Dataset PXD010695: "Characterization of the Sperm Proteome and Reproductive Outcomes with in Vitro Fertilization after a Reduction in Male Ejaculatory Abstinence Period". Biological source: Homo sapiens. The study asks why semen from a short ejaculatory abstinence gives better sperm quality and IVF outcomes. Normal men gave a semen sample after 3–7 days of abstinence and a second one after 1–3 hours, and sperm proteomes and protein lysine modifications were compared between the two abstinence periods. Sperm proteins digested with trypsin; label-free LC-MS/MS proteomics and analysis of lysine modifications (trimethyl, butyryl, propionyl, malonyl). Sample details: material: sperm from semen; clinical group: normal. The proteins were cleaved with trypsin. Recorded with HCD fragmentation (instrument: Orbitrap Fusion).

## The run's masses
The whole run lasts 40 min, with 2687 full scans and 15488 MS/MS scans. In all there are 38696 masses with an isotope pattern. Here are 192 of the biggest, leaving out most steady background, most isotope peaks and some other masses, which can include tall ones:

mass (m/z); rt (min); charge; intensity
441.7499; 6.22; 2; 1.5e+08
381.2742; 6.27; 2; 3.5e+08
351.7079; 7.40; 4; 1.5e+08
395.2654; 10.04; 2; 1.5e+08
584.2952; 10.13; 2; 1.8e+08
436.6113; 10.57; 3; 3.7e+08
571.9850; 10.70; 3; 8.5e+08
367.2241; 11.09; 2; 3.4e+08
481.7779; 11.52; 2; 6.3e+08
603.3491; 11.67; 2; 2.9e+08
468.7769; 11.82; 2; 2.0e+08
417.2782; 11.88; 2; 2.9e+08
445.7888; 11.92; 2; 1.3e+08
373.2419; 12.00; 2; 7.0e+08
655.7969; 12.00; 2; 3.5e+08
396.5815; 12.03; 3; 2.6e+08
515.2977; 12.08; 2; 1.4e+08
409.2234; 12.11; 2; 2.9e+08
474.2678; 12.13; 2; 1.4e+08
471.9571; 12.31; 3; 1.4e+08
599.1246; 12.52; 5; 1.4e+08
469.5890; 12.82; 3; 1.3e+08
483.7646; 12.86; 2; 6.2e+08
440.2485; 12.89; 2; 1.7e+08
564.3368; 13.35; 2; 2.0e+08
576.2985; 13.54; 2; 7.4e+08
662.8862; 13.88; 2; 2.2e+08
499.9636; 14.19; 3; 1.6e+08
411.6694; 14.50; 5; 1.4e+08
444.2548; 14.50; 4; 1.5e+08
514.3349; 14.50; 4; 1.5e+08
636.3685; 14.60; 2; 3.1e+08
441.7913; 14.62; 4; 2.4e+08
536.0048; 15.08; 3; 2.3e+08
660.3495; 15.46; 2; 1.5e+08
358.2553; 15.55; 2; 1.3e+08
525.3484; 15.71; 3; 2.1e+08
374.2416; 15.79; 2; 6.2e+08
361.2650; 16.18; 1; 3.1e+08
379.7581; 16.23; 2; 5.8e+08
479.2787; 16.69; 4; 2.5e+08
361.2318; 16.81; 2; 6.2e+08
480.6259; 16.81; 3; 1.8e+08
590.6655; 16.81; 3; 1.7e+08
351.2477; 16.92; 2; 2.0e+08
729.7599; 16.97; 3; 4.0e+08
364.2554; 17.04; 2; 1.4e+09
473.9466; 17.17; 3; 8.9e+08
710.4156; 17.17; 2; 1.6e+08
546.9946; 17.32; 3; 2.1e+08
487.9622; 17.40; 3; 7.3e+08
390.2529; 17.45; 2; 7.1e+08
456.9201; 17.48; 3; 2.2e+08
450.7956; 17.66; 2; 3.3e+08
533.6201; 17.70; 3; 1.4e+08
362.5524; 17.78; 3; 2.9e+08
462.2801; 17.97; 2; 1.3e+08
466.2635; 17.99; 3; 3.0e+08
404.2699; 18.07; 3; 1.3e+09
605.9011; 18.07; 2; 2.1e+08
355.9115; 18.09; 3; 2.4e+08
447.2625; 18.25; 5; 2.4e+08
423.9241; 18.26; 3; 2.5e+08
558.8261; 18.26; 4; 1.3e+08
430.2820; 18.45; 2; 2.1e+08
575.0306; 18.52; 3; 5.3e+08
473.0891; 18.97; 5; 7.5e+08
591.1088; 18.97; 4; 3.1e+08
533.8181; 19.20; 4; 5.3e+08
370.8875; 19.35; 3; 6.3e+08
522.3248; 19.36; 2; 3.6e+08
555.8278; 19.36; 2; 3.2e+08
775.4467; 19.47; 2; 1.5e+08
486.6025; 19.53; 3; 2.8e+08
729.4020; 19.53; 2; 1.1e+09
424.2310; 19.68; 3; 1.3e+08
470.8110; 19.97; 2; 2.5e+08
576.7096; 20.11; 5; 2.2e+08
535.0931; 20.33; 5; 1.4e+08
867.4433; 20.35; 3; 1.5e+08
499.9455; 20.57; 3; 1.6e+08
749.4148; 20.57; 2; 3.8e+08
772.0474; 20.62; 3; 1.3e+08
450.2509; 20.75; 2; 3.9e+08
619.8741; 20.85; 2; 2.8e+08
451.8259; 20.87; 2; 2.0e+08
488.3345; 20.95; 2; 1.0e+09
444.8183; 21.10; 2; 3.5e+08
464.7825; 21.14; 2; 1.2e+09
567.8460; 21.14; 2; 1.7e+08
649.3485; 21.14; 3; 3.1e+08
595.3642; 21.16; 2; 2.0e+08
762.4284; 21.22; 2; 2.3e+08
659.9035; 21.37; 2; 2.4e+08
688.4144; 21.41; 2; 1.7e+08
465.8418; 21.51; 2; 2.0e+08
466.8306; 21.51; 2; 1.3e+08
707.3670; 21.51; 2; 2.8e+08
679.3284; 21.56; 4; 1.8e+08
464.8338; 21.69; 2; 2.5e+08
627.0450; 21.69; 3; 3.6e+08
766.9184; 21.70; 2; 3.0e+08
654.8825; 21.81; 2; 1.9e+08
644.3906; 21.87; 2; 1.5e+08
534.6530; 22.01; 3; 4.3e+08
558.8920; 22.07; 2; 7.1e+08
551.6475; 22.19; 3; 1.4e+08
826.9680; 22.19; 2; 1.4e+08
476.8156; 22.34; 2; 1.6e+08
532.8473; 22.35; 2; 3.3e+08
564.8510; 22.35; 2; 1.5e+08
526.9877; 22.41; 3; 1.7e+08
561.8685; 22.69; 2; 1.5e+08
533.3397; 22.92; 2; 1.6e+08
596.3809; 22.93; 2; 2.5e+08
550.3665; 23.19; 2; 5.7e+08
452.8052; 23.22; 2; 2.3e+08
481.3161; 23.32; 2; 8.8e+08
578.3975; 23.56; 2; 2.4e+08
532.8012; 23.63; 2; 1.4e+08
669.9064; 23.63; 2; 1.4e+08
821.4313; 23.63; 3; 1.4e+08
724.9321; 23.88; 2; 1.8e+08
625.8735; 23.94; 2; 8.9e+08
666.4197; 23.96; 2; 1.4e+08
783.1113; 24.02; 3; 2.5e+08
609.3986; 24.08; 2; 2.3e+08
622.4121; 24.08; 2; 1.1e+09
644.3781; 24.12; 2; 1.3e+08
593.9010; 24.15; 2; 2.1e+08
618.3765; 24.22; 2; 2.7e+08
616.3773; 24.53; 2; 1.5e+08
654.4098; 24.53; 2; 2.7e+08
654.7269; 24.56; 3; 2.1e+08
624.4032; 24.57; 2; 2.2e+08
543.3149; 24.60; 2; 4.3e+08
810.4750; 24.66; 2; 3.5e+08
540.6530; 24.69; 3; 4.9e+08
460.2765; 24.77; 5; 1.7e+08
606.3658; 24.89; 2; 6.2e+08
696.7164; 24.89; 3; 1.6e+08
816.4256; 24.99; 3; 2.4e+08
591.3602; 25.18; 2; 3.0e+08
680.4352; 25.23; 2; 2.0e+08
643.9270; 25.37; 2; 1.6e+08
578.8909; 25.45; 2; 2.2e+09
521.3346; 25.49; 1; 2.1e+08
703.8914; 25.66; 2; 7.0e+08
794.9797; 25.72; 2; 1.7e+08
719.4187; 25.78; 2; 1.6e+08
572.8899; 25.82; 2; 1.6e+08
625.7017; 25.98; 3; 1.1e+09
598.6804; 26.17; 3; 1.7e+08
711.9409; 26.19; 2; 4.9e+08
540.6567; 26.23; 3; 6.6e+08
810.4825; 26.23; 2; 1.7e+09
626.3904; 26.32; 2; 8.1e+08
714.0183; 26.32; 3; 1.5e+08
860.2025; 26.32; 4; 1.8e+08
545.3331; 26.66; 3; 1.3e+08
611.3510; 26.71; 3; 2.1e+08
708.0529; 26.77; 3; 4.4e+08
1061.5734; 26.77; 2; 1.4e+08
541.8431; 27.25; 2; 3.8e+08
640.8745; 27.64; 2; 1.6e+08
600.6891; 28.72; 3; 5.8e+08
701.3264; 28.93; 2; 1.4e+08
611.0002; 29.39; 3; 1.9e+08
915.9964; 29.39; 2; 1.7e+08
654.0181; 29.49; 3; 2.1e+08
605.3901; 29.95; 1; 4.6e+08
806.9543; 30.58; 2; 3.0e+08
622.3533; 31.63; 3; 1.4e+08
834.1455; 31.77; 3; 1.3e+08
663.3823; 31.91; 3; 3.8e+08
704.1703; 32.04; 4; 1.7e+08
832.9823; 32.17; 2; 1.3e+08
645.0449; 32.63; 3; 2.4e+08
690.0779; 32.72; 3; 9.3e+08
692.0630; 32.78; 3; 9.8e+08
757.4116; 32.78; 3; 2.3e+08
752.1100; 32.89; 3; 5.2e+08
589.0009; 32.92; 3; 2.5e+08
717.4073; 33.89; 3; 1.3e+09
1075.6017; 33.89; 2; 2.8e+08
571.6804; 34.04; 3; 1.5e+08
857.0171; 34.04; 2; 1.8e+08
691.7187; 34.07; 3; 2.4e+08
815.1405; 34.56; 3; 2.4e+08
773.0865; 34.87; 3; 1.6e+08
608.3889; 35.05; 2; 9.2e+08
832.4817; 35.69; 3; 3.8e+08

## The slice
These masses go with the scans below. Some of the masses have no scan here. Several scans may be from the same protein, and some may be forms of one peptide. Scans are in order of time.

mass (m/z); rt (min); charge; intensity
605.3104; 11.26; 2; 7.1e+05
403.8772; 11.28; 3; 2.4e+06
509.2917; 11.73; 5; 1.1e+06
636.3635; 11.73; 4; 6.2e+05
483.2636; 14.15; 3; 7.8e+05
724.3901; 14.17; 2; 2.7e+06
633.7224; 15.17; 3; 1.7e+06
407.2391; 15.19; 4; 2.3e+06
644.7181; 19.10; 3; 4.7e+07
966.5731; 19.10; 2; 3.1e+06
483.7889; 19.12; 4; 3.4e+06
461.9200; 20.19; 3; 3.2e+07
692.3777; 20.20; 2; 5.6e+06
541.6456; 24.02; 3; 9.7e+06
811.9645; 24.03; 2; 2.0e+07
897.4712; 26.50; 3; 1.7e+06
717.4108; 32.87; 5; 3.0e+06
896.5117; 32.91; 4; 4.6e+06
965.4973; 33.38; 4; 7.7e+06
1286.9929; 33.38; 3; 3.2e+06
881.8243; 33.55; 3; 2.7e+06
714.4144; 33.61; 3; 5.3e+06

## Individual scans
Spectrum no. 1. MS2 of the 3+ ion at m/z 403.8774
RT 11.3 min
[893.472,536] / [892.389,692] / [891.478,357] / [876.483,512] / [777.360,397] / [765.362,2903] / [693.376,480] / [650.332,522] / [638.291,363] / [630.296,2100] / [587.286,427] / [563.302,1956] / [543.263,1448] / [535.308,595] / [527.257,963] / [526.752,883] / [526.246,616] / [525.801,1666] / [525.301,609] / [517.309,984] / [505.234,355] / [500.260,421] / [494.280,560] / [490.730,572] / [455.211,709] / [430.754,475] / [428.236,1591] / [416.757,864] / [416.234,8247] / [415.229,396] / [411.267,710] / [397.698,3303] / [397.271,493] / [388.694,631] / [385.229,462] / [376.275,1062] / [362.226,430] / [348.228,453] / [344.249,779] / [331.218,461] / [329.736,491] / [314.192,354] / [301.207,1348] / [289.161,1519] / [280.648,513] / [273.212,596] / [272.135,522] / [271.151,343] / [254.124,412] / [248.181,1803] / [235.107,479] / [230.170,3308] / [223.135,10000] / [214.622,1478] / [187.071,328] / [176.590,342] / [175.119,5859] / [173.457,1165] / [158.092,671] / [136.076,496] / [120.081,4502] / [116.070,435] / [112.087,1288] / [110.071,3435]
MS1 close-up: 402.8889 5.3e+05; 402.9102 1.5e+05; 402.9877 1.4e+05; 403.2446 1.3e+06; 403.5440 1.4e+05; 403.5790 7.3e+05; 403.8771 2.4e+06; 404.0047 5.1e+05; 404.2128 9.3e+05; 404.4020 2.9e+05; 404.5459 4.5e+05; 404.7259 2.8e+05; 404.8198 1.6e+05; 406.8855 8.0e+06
Assignment: [TMT6plex]-ADFSDNRR (near certain, 99%)
Fragment matches: 112.087 is Imm-R-NH3 | 120.081 is Imm-F | 158.092 is y_1-NH3 | 175.119 is y_1 | 214.622 is y_3-NH3(2+) | 223.135 is y_3(2+) | 230.170 is whole tag | 235.107 is int. FS | 271.151 is int. NR | 272.135 is y_4-NH3(2+) | 273.212 is a_1 | 280.648 is y_4(2+) | 301.207 is b_1 | 314.192 is y_2-NH3 | 331.218 is y_2 | 388.694 is y_6-H2O(2+) | 397.698 is y_6(2+) | 416.234 is b_2 | 428.236 is y_3-NH3 | 455.211 is y_7(2+) | 535.308 is a_3 | 543.263 is y_4-NH3 | 563.302 is b_3 | 630.296 is y_5-NH3 | 650.332 is b_4 | 765.362 is b_5 | 777.360 is y_6-NH3 | 892.389 is y_7-NH3

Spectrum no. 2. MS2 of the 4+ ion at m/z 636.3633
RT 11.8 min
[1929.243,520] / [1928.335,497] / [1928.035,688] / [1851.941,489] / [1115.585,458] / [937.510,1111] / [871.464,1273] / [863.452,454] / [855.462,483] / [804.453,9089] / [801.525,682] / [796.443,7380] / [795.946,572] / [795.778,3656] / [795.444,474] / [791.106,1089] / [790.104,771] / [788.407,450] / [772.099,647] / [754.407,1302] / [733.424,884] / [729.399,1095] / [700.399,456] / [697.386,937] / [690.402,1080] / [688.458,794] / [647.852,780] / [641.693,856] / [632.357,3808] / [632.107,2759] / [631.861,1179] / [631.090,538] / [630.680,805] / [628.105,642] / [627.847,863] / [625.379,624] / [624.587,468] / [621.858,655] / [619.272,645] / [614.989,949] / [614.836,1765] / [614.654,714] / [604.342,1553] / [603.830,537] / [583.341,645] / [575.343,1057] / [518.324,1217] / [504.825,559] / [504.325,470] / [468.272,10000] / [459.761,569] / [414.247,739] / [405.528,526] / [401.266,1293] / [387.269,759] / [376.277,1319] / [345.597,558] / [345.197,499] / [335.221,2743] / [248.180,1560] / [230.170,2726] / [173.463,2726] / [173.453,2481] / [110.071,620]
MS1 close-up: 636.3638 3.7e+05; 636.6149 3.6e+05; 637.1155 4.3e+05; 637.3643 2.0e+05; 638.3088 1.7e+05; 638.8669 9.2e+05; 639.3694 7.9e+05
Assignment: [TMT6plex]-DVK[TMT6plex]PHNVMIDHEHRK[TMT6plex] (near certain, 99%)
Fragment matches: 110.071 is Imm-H | 230.170 is whole tag | 335.221 is y_3(2+) | 345.197 is b_1 | 376.277 is y_1 | 401.266 is b_3(2+) | 459.761 is y_5-NH3(2+) | 468.272 is y_5(2+) | 518.324 is b_5(2+) | 575.343 is b_6(2+) | 631.861 is precursor-H2O(4+) | 632.107 is precursor-NH3(4+) | 632.357 is precursor-NH3(4+) isotope | 647.852 is y_8(2+) | 690.402 is b_8(2+) | 697.386 is y_9(2+) | 700.399 is y_13(3+) | 733.424 is y_14(3+) | 754.407 is y_10(2+) | 795.444 is b_10-H2O(2+) | 795.946 is b_10-NH3(2+) | 801.525 is b_3 | 804.453 is b_10(2+) | 871.464 is y_12(2+) | 937.510 is b_12(2+)

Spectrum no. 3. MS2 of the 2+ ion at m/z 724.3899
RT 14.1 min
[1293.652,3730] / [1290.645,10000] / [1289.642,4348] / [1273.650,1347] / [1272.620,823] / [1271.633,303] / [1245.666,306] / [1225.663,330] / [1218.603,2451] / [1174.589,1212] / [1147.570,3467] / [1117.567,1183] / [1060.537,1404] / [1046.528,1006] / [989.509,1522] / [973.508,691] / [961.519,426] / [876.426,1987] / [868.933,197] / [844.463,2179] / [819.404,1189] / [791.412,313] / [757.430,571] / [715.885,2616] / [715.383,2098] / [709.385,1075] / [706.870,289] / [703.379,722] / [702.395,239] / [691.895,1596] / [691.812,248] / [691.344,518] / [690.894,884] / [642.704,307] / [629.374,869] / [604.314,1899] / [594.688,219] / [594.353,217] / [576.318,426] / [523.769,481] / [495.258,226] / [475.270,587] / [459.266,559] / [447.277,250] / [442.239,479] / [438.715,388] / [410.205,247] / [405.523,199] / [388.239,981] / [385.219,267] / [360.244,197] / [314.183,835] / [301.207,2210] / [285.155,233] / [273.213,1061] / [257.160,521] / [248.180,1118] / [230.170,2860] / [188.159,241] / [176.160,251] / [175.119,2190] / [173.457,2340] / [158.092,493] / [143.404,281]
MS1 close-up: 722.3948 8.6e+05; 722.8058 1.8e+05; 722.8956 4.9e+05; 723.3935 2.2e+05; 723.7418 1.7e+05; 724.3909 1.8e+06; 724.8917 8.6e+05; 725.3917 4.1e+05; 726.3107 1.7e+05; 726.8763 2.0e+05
Assignment: [TMT6plex]-ASSESQGLGAGVR (near certain, 99%)
Fragment matches: 158.092 is y_1-NH3 | 175.119 is y_1 | 230.170 is whole tag | 257.160 is y_2-NH3 | 273.213 is a_1 | 285.155 is int. GAGV | 301.207 is b_1 | 314.183 is y_3-NH3 | 360.244 is a_2 | 385.219 is y_4-NH3 | 388.239 is b_2 | 442.239 is y_5-NH3 | 447.277 is a_3 | 459.266 is y_5 | 475.270 is b_3 | 576.318 is a_4 | 604.314 is b_4 | 629.374 is y_7 | 691.344 is b_5 | 715.383 is precursor-H2O(2+) | 715.885 is precursor-H2O(2+) isotope | 757.430 is y_8 | 791.412 is a_6 | 819.404 is b_6 | 844.463 is y_9 | 876.426 is b_7 | 961.519 is a_8 | 973.508 is y_10 | 989.509 is b_8 | 1046.528 is b_9 | 1060.537 is y_11 | 1117.567 is b_10 | 1147.570 is y_12 | 1174.589 is b_11 | 1245.666 is a_12 | 1273.650 is b_12

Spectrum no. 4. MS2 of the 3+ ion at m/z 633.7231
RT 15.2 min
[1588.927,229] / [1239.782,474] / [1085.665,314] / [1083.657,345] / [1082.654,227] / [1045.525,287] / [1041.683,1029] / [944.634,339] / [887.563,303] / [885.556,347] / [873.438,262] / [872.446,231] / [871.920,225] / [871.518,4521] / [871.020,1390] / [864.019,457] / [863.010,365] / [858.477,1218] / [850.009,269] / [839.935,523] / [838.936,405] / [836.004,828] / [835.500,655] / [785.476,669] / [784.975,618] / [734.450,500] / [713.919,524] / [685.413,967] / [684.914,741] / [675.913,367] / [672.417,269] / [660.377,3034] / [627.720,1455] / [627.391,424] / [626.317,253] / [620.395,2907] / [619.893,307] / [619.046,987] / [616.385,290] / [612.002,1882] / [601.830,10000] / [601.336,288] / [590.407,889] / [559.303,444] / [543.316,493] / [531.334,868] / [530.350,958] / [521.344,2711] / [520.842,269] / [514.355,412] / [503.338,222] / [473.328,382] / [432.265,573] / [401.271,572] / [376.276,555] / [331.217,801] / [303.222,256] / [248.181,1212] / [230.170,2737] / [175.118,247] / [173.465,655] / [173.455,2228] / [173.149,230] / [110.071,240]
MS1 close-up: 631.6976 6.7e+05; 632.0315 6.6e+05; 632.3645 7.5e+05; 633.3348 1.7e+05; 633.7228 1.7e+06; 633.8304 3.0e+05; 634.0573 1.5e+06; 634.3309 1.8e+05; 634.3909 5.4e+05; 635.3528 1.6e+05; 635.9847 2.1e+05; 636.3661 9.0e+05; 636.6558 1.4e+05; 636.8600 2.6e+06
Assignment: [TMT6plex]-TTVEPTPGK[TMT6plex]GPK[TMT6plex] (near certain, 99%)
Fragment matches: 230.170 is whole tag | 303.222 is a_1 | 331.217 is b_1 | 376.276 is y_1 | 432.265 is b_2 | 473.328 is y_2 | 503.338 is a_3 | 521.344 is y_6(2+) | 530.350 is y_3 | 531.334 is b_3 | 620.395 is y_8(2+) | 627.720 is precursor-H2O(3+) | 660.377 is b_4 | 675.913 is y_9-H2O(2+) | 684.914 is y_9(2+) | 685.413 is b_9(2+) | 713.919 is b_10(2+) | 734.450 is y_10(2+) | 784.975 is y_11(2+) | 785.476 is y_11(2+) isotope | 858.477 is b_6 | 944.634 is y_5 | 1041.683 is y_6 | 1239.782 is y_8

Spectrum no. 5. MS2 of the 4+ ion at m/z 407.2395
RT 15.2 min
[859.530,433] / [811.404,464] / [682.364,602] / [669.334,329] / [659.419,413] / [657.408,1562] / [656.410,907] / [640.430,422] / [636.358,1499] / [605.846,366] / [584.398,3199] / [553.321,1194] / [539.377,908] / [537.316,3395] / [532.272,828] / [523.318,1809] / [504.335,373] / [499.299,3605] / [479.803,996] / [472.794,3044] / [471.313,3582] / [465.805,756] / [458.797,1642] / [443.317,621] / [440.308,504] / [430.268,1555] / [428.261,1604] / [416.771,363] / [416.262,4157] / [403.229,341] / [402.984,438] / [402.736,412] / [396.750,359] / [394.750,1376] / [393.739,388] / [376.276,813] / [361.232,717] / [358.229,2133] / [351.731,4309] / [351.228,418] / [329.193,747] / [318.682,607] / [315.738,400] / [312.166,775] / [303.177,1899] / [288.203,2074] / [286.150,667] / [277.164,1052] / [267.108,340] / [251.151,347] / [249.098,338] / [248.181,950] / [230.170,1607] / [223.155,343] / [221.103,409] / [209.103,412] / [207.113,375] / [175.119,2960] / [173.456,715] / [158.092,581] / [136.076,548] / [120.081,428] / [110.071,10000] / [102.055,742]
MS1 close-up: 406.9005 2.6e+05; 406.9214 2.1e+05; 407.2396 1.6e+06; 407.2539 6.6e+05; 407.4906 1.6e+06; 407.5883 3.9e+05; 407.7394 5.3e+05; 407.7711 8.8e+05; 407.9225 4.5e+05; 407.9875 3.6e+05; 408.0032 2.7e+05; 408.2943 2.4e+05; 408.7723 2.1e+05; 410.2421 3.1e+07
Assignment: [TMT6plex]-K[TMT6plex]DIEEHLQR (near certain, 99%)
Fragment matches: 102.055 is Imm-E | 110.071 is Imm-H | 158.092 is y_1-NH3 | 175.119 is y_1 | 223.155 is int. HL-CO | 230.170 is whole tag | 249.098 is int. EH-H2O | 251.151 is int. HL | 267.108 is int. EH | 277.164 is y_4(2+) | 286.150 is y_2-NH3 | 303.177 is y_2 | 351.731 is b_2(2+) | 402.736 is precursor-H2O(4+) | 402.984 is precursor-NH3(4+) | 416.262 is y_3 | 472.794 is b_4(2+) | 537.316 is b_5(2+) | 553.321 is y_4 | 605.846 is b_6(2+) | 682.364 is y_5 | 811.404 is y_6

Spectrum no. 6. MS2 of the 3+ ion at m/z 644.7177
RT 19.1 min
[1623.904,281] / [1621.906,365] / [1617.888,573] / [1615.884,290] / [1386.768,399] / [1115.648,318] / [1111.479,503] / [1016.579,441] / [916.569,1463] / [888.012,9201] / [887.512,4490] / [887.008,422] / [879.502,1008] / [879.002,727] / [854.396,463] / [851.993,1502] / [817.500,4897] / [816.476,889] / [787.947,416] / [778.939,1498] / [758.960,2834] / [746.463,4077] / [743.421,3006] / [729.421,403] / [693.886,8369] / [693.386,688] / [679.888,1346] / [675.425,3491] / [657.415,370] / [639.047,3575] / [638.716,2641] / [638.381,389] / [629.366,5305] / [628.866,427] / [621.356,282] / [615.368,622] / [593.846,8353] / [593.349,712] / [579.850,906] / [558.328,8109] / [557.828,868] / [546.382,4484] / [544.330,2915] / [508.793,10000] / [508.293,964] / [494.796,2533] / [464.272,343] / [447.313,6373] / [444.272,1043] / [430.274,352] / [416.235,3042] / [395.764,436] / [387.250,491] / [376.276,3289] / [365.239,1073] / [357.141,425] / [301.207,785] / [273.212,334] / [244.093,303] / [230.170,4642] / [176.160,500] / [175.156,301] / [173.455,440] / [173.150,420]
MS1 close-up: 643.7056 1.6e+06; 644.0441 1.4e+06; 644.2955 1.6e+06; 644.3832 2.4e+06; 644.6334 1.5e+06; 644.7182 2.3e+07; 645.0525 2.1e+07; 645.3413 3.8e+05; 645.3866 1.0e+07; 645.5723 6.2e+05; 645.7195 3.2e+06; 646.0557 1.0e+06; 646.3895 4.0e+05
Assignment: [TMT6plex]-ADK[TMT6plex]NEVAAEVAK[TMT6plex] (near certain, 99%)
Fragment matches: 230.170 is whole tag | 244.093 is int. NE | 273.212 is a_1 | 301.207 is b_1 | 376.276 is y_1 | 387.250 is b_3(2+) | 416.235 is b_2 | 444.272 is b_4(2+) | 447.313 is y_2 | 508.793 is b_5(2+) | 546.382 is y_3 | 558.328 is b_6(2+) | 593.846 is b_7(2+) | 629.366 is b_8(2+) | 638.716 is precursor-H2O(3+) | 639.047 is precursor-NH3(3+) | 657.415 is y_4-H2O | 675.425 is y_4 | 693.886 is b_9(2+) | 743.421 is b_10(2+) | 746.463 is y_5 | 758.960 is y_10(2+) | 778.939 is b_11(2+) | 816.476 is y_11(2+) | 817.500 is y_6 | 916.569 is y_7 | 1016.579 is b_5 | 1115.648 is b_6 | 1386.768 is b_9

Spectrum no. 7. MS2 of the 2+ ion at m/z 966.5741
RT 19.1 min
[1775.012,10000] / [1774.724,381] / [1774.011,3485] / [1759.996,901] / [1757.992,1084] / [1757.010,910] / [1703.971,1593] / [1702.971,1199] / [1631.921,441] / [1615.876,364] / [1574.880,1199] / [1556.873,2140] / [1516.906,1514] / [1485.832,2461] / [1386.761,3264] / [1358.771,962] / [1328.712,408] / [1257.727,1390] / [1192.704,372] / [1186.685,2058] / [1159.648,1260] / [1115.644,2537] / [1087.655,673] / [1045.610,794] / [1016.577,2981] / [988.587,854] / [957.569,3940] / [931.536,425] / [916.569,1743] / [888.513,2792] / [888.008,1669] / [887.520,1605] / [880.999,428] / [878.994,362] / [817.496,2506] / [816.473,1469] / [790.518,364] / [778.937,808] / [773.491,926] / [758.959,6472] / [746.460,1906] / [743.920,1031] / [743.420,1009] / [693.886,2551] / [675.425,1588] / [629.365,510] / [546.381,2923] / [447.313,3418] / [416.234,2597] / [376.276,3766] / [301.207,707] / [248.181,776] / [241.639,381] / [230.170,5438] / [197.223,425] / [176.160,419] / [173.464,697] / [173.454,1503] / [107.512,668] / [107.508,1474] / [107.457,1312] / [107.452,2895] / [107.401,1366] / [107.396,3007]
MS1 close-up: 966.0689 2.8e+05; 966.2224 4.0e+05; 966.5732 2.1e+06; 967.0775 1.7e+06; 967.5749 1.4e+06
Same neutral mass as scan 6, at another charge and at about the same time. Recurring here: scan 6's y_2, y_3, y_4, y_5, y_6, y_7, y_10(2+) and y_11(2+).
Assignment: [TMT6plex]-ADK[TMT6plex]NEVAAEVAK[TMT6plex] (near certain, 99%)
Fragment matches: 230.170 is whole tag | 301.207 is b_1 | 376.276 is y_1 | 416.234 is b_2 | 447.313 is y_2 | 546.381 is y_3 | 629.365 is b_8(2+) | 675.425 is y_4 | 693.886 is b_9(2+) | 743.420 is b_10(2+) | 743.920 is b_10(2+) isotope | 746.460 is y_5 | 758.959 is y_10(2+) | 773.491 is b_3 | 778.937 is b_11(2+) | 816.473 is y_11(2+) | 817.496 is y_6 | 916.569 is y_7 | 957.569 is precursor-H2O(2+) | 988.587 is a_5 | 1016.577 is b_5 | 1045.610 is y_8 | 1087.655 is a_6 | 1115.644 is b_6 | 1159.648 is y_9 | 1186.685 is b_7 | 1257.727 is b_8 | 1358.771 is a_9 | 1386.761 is b_9 | 1485.832 is b_10 | 1516.906 is y_10 | 1556.873 is b_11 | 1631.921 is y_11

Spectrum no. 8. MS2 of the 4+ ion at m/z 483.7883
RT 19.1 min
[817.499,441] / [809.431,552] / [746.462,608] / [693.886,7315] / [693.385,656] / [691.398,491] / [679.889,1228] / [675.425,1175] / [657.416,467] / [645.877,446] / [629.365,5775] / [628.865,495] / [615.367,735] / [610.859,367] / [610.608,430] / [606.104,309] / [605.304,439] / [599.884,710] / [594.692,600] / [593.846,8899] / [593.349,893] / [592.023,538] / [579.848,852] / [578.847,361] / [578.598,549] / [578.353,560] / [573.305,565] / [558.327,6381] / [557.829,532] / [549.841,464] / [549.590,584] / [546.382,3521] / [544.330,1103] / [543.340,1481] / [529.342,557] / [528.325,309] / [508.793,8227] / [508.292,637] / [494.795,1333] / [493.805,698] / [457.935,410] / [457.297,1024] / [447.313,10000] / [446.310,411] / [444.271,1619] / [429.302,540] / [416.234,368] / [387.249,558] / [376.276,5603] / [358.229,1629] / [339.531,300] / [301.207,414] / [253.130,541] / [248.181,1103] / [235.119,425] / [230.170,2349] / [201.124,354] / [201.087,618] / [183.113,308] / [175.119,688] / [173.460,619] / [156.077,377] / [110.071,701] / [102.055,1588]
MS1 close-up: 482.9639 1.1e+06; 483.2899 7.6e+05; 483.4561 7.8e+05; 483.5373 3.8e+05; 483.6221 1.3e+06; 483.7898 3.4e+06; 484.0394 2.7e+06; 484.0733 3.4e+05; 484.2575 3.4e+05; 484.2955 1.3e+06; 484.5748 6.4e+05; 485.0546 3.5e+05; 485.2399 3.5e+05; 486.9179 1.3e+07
Same neutral mass as scan 6, at another charge and at about the same time. Shared peaks include scan 6's b_8(2+), b_9(2+), y_1, y_2, y_3, y_4, y_5 and y_6.
Assignment: [TMT6plex]-ADK[TMT6plex]NEVAAEVAK[TMT6plex] (near certain, 99%)
Fragment matches: 102.055 is Imm-E | 201.087 is int. AE | 230.170 is whole tag | 301.207 is b_1 | 376.276 is y_1 | 387.249 is b_3(2+) | 416.234 is b_2 | 429.302 is y_2-H2O | 444.271 is b_4(2+) | 447.313 is y_2 | 508.793 is b_5(2+) | 546.382 is y_3 | 558.327 is b_6(2+) | 593.846 is b_7(2+) | 629.365 is b_8(2+) | 657.416 is y_4-H2O | 675.425 is y_4 | 693.886 is b_9(2+) | 746.462 is y_5 | 817.499 is y_6

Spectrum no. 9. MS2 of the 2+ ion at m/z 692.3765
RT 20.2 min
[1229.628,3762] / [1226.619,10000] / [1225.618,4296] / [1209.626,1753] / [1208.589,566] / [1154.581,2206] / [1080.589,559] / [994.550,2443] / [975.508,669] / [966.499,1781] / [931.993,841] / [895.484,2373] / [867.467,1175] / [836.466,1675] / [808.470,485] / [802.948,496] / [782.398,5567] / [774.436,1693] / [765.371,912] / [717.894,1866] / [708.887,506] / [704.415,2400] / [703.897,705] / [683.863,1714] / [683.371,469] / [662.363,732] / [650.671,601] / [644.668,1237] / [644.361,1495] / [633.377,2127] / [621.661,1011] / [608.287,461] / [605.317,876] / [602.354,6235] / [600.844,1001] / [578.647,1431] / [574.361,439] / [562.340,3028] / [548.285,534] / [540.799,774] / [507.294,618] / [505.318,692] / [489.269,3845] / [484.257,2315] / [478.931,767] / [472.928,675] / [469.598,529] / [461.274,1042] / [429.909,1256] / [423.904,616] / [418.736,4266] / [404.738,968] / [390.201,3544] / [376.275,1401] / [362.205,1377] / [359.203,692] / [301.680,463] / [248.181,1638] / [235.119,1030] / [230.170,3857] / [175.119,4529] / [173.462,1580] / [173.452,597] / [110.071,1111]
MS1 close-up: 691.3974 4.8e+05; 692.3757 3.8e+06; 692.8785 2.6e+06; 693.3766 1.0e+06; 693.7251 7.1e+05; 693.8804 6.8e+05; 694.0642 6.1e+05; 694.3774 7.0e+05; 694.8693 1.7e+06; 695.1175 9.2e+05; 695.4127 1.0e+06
Assignment: [TMT6plex]-C[Carbamidomethyl]VLPHMIER (near certain, 99%)
Fragment matches: 110.071 is Imm-H | 175.119 is y_1 | 230.170 is whole tag | 235.119 is int. PH | 362.205 is a_1 | 390.201 is b_1 | 418.736 is b_5(2+) | 461.274 is a_2 | 484.257 is b_6(2+) | 489.269 is b_2 | 540.799 is b_7(2+) | 548.285 is y_4 | 574.361 is a_3 | 602.354 is b_3 | 605.317 is b_8(2+) | 608.287 is int. PHMIE | 683.371 is precursor-H2O(2+) | 683.863 is precursor-NH3(2+) | 765.371 is y_6-NH3 | 782.398 is y_6 | 808.470 is a_5 | 836.466 is b_5 | 895.484 is y_7 | 994.550 is y_8 | 1080.589 is b_7 | 1209.626 is b_8

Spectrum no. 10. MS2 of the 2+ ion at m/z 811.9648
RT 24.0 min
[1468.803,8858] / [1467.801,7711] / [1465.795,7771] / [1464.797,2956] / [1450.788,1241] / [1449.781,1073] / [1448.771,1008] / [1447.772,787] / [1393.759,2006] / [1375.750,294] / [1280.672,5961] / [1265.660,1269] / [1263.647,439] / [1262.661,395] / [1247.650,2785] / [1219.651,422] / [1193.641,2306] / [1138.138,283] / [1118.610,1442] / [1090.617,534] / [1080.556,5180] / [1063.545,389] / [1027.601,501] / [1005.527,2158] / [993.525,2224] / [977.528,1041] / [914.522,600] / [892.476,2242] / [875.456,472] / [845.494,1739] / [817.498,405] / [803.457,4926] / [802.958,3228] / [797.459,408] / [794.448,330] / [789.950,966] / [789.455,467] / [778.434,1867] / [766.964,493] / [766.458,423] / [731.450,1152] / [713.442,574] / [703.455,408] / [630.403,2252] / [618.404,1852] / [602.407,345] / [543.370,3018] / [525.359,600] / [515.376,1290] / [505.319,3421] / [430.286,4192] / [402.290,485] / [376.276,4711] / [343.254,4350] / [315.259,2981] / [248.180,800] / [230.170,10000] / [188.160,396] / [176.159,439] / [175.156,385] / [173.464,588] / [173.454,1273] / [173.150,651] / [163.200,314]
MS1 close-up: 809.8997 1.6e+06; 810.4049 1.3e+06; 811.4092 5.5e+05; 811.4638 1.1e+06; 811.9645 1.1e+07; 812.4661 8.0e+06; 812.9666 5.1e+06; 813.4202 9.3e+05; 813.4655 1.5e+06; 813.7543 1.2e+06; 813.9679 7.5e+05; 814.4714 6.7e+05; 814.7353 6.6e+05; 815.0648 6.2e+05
Assignment: [TMT6plex]-LSLSTNC[Carbamidomethyl]IEK[TMT6plex] (near certain, 99%)
Fragment matches: 230.170 is whole tag | 315.259 is a_1 | 343.254 is b_1 | 376.276 is y_1 | 402.290 is a_2 | 430.286 is b_2 | 505.319 is y_2 | 515.376 is a_3 | 525.359 is b_3-H2O | 543.370 is b_3 | 602.407 is a_4 | 618.404 is y_3 | 630.403 is b_4 | 703.455 is a_5 | 713.442 is b_5-H2O | 731.450 is b_5 | 778.434 is y_4 | 802.958 is precursor-H2O(2+) | 803.457 is precursor-NH3(2+) | 817.498 is a_6 | 845.494 is b_6 | 875.456 is y_5-NH3 | 892.476 is y_5 | 977.528 is a_7 | 993.525 is y_6 | 1005.527 is b_7 | 1080.556 is y_7 | 1090.617 is a_8 | 1118.610 is b_8 | 1193.641 is y_8 | 1219.651 is a_9 | 1247.650 is b_9 | 1262.661 is y_9-H2O | 1263.647 is y_9-NH3 | 1280.672 is y_9

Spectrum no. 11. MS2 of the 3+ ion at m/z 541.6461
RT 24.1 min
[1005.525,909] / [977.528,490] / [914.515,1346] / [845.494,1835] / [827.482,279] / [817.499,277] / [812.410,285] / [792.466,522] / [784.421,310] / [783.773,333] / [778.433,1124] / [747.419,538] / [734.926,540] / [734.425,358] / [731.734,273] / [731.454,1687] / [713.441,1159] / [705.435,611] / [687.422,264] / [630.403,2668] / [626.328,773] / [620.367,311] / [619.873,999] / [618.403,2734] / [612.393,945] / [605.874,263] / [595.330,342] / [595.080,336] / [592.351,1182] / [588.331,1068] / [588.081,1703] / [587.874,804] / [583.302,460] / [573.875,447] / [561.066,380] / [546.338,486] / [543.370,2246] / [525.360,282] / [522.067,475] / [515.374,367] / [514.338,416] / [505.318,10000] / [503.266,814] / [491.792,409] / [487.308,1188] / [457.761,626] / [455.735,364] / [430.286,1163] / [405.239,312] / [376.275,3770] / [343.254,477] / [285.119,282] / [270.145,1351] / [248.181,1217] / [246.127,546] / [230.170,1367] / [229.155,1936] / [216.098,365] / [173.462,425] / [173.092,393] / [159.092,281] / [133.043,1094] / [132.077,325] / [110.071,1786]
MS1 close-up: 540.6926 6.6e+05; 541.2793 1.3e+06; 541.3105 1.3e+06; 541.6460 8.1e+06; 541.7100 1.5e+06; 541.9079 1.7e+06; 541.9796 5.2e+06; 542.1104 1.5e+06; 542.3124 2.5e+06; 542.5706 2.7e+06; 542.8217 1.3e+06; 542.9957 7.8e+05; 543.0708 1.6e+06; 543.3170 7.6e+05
Same neutral mass as scan 10, in a different charge state and at about the same time. The peaks in common include scan 10's b_4, b_5, b_6, b_7, y_1, y_2, y_3 and y_4.
Assignment: [TMT6plex]-LSLSTNC[Carbamidomethyl]IEK[TMT6plex] (near certain, 99%)
Fragment matches: 133.043 is Imm-C(cam) | 216.098 is int. TN | 230.170 is whole tag | 343.254 is b_1 | 376.275 is y_1 | 430.286 is b_2 | 487.308 is y_2-H2O | 505.318 is y_2 | 515.374 is a_3 | 525.360 is b_3-H2O | 543.370 is b_3 | 612.393 is b_4-H2O | 618.403 is y_3 | 630.403 is b_4 | 713.441 is b_5-H2O | 731.454 is b_5 | 778.433 is y_4 | 817.499 is a_6 | 827.482 is b_6-H2O | 845.494 is b_6 | 977.528 is a_7 | 1005.525 is b_7

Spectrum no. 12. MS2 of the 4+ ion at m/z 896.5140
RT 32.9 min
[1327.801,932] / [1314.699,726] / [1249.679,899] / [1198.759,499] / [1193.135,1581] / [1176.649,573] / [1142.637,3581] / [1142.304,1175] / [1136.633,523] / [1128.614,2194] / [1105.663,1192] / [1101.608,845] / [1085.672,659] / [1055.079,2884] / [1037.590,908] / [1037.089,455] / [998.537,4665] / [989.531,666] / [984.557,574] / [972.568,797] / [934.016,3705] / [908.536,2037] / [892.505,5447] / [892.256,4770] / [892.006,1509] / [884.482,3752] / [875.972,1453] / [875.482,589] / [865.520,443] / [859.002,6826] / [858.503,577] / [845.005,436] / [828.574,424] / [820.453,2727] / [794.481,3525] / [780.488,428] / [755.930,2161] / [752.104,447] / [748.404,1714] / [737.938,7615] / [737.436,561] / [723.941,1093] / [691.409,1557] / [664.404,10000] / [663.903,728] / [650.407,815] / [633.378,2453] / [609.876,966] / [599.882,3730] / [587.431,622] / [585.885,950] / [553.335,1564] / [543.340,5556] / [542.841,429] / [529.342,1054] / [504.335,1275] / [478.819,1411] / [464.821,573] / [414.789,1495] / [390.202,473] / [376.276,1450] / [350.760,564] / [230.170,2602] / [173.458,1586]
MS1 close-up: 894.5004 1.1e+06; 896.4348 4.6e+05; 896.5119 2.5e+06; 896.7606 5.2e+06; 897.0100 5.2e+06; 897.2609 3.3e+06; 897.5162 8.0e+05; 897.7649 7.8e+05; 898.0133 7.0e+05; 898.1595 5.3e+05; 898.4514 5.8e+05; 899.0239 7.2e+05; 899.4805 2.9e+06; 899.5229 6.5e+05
Assignment: [TMT6plex]-K[TMT6plex]LQQELEFLEVQEEYIK[TMT6plex]DEQK[TMT6plex] (very likely, 90%)
Fragment matches: 230.170 is whole tag | 350.760 is b_2(2+) | 376.276 is y_1 | 390.202 is int. LEF | 414.789 is b_3(2+) | 478.819 is b_4(2+) | 504.335 is y_2 | 543.340 is b_5(2+) | 553.335 is y_5(2+) | 587.431 is b_1 | 599.882 is b_6(2+) | 609.876 is y_6(2+) | 633.378 is y_3 | 664.404 is b_7(2+) | 691.409 is y_7(2+) | 737.938 is b_8(2+) | 748.404 is y_4 | 755.930 is y_8(2+) | 794.481 is b_9(2+) | 820.453 is y_9(2+) | 828.574 is b_3 | 859.002 is b_10(2+) | 875.482 is y_10-H2O(2+) | 875.972 is y_10-NH3(2+) | 884.482 is y_10(2+) | 892.006 is precursor-H2O(4+) | 892.256 is precursor-NH3(4+) | 892.505 is precursor-NH3(4+) isotope | 908.536 is b_11(2+) | 934.016 is y_11(2+) | 972.568 is b_12(2+) | 989.531 is y_12-H2O(2+) | 998.537 is y_12(2+) | 1037.089 is b_13(2+) | 1037.590 is b_13(2+) isotope | 1055.079 is y_13(2+) | 1085.672 is b_5 | 1101.608 is b_14(2+) | 1105.663 is y_5 | 1128.614 is y_14(2+) | 1193.135 is y_15(2+) | 1198.759 is b_6 | 1249.679 is y_16(2+) | 1327.801 is b_7

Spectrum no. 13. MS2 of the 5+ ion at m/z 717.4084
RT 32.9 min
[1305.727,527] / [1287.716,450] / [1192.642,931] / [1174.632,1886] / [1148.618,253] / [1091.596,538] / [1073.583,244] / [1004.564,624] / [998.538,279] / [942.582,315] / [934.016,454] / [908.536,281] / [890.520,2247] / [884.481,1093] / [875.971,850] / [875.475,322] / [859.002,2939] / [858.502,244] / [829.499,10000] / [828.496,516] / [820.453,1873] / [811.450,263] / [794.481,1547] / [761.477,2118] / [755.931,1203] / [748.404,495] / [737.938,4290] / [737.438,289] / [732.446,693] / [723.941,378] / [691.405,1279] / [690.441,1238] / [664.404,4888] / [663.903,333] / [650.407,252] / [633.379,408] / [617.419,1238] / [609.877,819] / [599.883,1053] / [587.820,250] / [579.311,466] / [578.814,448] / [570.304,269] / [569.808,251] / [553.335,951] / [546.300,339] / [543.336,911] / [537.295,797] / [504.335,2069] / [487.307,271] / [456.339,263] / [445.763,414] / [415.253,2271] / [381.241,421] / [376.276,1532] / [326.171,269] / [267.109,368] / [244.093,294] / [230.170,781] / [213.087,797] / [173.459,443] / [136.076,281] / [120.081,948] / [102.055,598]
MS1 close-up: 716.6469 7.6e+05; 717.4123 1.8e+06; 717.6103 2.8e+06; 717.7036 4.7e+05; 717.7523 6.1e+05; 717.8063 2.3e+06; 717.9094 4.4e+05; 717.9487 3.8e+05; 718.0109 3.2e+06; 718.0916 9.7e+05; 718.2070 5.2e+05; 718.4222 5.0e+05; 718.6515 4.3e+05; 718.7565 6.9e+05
Same neutral mass as scan 12, at another charge and at about the same time. Recurring here: scan 12's y_5(2+), y_6(2+), y_7(2+), y_8(2+), y_9(2+), y_10(2+), y_11(2+) and y_12(2+).
Assignment: [TMT6plex]-K[TMT6plex]LQQELEFLEVQEEYIK[TMT6plex]DEQK[TMT6plex] (near certain, 99%)
Fragment matches: 102.055 is Imm-E | 120.081 is Imm-F | 136.076 is Imm-Y | 230.170 is whole tag | 376.276 is y_1 | 487.307 is y_2-NH3 | 504.335 is y_2 | 543.336 is b_5(2+) | 553.335 is y_5(2+) | 599.883 is b_6(2+) | 609.877 is y_6(2+) | 633.379 is y_3 | 664.404 is b_7(2+) | 691.405 is y_7(2+) | 737.938 is b_8(2+) | 748.404 is y_4 | 755.931 is y_8(2+) | 794.481 is b_9(2+) | 811.450 is y_9-H2O(2+) | 820.453 is y_9(2+) | 859.002 is b_10(2+) | 875.475 is y_10-H2O(2+) | 875.971 is y_10-NH3(2+) | 884.481 is y_10(2+) | 908.536 is b_11(2+) | 934.016 is y_11(2+) | 998.538 is y_12(2+) | 1174.632 is b_15-NH3(2+)

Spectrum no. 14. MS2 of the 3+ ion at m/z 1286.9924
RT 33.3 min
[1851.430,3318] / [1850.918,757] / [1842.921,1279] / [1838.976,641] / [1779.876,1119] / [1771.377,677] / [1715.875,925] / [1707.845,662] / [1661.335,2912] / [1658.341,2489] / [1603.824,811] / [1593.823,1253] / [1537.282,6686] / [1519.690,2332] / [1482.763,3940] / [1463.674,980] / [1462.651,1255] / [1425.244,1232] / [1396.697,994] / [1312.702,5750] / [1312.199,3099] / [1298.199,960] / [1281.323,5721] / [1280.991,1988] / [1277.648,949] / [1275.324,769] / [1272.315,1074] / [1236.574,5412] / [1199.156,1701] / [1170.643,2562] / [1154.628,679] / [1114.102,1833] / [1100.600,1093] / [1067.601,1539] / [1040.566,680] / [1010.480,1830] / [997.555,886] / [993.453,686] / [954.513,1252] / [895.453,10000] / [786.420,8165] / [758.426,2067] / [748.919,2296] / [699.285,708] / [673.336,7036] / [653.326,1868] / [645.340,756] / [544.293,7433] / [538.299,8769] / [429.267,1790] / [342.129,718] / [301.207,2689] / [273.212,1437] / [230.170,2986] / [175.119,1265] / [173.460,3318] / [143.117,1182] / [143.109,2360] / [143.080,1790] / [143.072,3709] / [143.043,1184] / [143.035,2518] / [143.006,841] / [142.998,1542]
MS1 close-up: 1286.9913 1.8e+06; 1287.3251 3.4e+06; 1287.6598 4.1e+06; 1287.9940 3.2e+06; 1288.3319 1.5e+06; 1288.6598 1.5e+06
Assignment: [TMT6plex]-AQDEIPALSVSRPQTGLSFLGPEPEDLEDLYSR (near certain, 99%)
Fragment matches: 175.119 is y_1 | 230.170 is whole tag | 273.212 is a_1 | 301.207 is b_1 | 342.129 is int. PED | 429.267 is b_2 | 538.299 is y_4 | 544.293 is b_3 | 645.340 is a_4 | 653.326 is y_5 | 673.336 is b_4 | 699.285 is int. PEDLED | 748.919 is b_12(2+) | 758.426 is a_5 | 786.420 is b_5 | 895.453 is y_7 | 954.513 is b_7 | 993.453 is y_8-NH3 | 1010.480 is y_8 | 1040.566 is b_18(2+) | 1067.601 is b_8 | 1114.102 is b_19(2+) | 1154.628 is b_9 | 1170.643 is b_20(2+) | 1199.156 is b_21(2+) | 1236.574 is y_10 | 1280.991 is precursor-H2O(3+) | 1281.323 is precursor-NH3(3+) | 1312.199 is b_23(2+) | 1312.702 is b_23(2+) isotope | 1396.697 is y_25(2+) | 1425.244 is b_25(2+) | 1482.763 is b_26(2+) | 1519.690 is y_13 | 1537.282 is y_28(2+) | 1593.823 is y_29(2+) | 1603.824 is b_28(2+) | 1658.341 is y_30(2+) | 1661.335 is b_29(2+) | 1771.377 is y_32-NH3(2+) | 1842.921 is b_32(2+)

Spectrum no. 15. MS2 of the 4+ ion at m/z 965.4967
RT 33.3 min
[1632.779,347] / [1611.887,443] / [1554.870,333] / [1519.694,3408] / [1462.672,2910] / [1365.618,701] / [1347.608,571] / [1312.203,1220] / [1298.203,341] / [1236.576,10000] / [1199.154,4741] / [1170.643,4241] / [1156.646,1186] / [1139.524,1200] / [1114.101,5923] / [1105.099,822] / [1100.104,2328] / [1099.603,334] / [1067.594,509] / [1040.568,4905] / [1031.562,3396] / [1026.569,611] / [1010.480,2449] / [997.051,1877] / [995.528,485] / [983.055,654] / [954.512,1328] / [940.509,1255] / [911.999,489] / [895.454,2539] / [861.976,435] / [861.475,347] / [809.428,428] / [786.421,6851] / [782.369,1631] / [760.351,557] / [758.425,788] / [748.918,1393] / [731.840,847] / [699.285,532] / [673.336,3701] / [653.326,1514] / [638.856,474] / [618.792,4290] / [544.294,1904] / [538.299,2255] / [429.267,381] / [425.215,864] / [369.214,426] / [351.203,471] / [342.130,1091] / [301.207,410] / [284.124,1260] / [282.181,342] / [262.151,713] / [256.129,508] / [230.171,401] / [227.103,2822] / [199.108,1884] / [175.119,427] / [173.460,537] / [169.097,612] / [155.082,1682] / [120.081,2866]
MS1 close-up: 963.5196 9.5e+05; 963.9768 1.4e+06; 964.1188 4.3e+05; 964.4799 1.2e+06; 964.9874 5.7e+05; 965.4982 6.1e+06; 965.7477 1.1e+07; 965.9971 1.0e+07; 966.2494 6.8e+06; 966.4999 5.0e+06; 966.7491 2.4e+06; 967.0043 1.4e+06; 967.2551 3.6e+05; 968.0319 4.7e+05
The same neutral mass as scan 14, at another charge and at about the same time. The peaks in common include that scan's b_23(2+), y_1, y_4, y_5, y_7, y_8, y_10 and y_13.
Assignment: [TMT6plex]-AQDEIPALSVSRPQTGLSFLGPEPEDLEDLYSR (near certain, 99%)
Fragment matches: 120.081 is Imm-F | 155.082 is int. GP | 169.097 is int. PA | 175.119 is y_1 | 199.108 is int. PE-CO | 227.103 is int. PE | 230.171 is whole tag | 262.151 is y_2 | 282.181 is int. IPA | 284.124 is int. GPE | 301.207 is b_1 | 342.130 is int. PED | 369.214 is int. PALS | 425.215 is y_3 | 429.267 is b_2 | 538.299 is y_4 | 544.294 is b_3 | 618.792 is y_10(2+) | 653.326 is y_5 | 673.336 is b_4 | 699.285 is int. PEDLED | 731.840 is y_12(2+) | 748.918 is b_12(2+) | 758.425 is a_5 | 760.351 is y_13(2+) | 782.369 is y_6 | 786.421 is b_5 | 861.475 is b_14(2+) | 861.976 is b_14(2+) isotope | 895.454 is y_7 | 911.999 is b_15(2+) | 940.509 is b_16(2+) | 954.512 is b_7 | 997.051 is b_17(2+) | 1010.480 is y_8 | 1031.562 is b_18-H2O(2+) | 1040.568 is b_18(2+) | 1067.594 is b_8 | 1105.099 is b_19-H2O(2+) | 1114.101 is b_19(2+) | 1139.524 is y_9 | 1170.643 is b_20(2+) | 1199.154 is b_21(2+) | 1236.576 is y_10 | 1312.203 is b_23(2+) | 1347.608 is y_11-H2O | 1365.618 is y_11 | 1462.672 is y_12 | 1519.694 is y_13 | 1632.779 is y_14

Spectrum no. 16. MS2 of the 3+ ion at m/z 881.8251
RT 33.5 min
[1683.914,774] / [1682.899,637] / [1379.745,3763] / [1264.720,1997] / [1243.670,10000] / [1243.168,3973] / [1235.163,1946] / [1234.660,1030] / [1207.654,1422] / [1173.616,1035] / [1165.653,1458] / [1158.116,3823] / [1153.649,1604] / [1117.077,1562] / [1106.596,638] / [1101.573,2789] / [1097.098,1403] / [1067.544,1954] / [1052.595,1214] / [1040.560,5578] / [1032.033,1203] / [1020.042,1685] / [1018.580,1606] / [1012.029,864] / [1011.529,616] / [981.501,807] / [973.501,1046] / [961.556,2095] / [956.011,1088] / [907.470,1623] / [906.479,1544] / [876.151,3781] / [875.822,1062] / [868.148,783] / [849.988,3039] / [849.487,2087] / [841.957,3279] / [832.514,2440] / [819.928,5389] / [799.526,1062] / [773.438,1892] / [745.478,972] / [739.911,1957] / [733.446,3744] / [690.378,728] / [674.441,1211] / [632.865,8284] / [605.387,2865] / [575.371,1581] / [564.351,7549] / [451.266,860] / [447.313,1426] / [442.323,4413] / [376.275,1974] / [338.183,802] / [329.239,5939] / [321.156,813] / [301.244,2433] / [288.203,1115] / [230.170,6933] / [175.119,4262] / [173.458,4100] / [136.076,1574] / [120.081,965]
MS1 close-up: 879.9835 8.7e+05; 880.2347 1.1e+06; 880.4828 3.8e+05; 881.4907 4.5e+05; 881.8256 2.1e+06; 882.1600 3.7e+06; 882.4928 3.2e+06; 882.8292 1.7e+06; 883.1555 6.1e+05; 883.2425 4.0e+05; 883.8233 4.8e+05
Assignment: [TMT6plex]-VLYQVEGFVDK[TMT6plex]NNDLLYR (near certain, 99%)
Fragment matches: 120.081 is Imm-F | 136.076 is Imm-Y | 175.119 is y_1 | 230.170 is whole tag | 301.244 is a_1 | 321.156 is y_2-NH3 | 329.239 is b_1 | 338.183 is y_2 | 442.323 is b_2 | 451.266 is y_3 | 564.351 is y_4 | 605.387 is b_3 | 632.865 is y_8(2+) | 690.378 is y_9(2+) | 733.446 is b_4 | 739.911 is y_10(2+) | 832.514 is b_5 | 841.957 is y_12(2+) | 875.822 is precursor-H2O(3+) | 876.151 is precursor-NH3(3+) | 906.479 is y_13(2+) | 907.470 is y_7 | 956.011 is y_14(2+) | 961.556 is b_6 | 1011.529 is y_15-NH3(2+) | 1012.029 is y_15-NH3(2+) isotope | 1018.580 is b_7 | 1020.042 is y_15(2+) | 1040.560 is b_14(2+) | 1097.098 is b_15(2+) | 1101.573 is y_16(2+) | 1153.649 is b_16(2+) | 1158.116 is y_17(2+) | 1165.653 is b_8 | 1264.720 is b_9 | 1379.745 is b_10 | 1682.899 is y_12 | 1683.914 is y_12 isotope

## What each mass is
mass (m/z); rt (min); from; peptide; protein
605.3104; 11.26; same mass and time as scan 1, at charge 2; [TMT6plex]-ADFSDNRR; GUSB
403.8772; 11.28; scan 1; [TMT6plex]-ADFSDNRR; GUSB
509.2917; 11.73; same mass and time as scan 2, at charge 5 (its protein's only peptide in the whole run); [TMT6plex]-DVK[TMT6plex]PHNVMIDHEHRK[TMT6plex]; CSNK2A1 (or a close relative) (rests on one peptide)
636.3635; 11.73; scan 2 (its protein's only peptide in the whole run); [TMT6plex]-DVK[TMT6plex]PHNVMIDHEHRK[TMT6plex]; CSNK2A1 (or a close relative) (rests on one peptide)
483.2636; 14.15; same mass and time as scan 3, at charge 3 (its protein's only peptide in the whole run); [TMT6plex]-ASSESQGLGAGVR; MLPH (or a close relative) (rests on one peptide)
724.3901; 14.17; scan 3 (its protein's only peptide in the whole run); [TMT6plex]-ASSESQGLGAGVR; MLPH (or a close relative) (rests on one peptide)
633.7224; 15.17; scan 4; [TMT6plex]-TTVEPTPGK[TMT6plex]GPK[TMT6plex]; EML4
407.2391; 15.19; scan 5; [TMT6plex]-K[TMT6plex]DIEEHLQR; STUB1
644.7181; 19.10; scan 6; [TMT6plex]-ADK[TMT6plex]NEVAAEVAK[TMT6plex]; MARS1
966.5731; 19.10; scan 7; [TMT6plex]-ADK[TMT6plex]NEVAAEVAK[TMT6plex]; MARS1
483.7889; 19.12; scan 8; [TMT6plex]-ADK[TMT6plex]NEVAAEVAK[TMT6plex]; MARS1
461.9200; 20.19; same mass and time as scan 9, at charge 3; [TMT6plex]-C[Carbamidomethyl]VLPHMIER; DHRS7
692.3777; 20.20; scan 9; [TMT6plex]-C[Carbamidomethyl]VLPHMIER; DHRS7
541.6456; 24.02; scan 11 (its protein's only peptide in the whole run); [TMT6plex]-LSLSTNC[Carbamidomethyl]IEK[TMT6plex]; DNAL1 (rests on one peptide)
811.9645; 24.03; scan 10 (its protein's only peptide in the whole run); [TMT6plex]-LSLSTNC[Carbamidomethyl]IEK[TMT6plex]; DNAL1 (rests on one peptide)
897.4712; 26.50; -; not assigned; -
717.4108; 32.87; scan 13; [TMT6plex]-K[TMT6plex]LQQELEFLEVQEEYIK[TMT6plex]DEQK[TMT6plex]; PSMC4
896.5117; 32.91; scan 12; [TMT6plex]-K[TMT6plex]LQQELEFLEVQEEYIK[TMT6plex]DEQK[TMT6plex]; PSMC4
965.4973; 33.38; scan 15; [TMT6plex]-AQDEIPALSVSRPQTGLSFLGPEPEDLEDLYSR; PSMC4
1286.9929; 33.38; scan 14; [TMT6plex]-AQDEIPALSVSRPQTGLSFLGPEPEDLEDLYSR; PSMC4
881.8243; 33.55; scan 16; [TMT6plex]-VLYQVEGFVDK[TMT6plex]NNDLLYR; MYO1B
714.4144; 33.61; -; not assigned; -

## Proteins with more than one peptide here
- Scans 12, 13, 14 and 15: 2 peptides of 26S proteasome regulatory subunit 6B (PSMC4, P43686). These scans cover residues 11-43 and 46-66 of its 418 residues.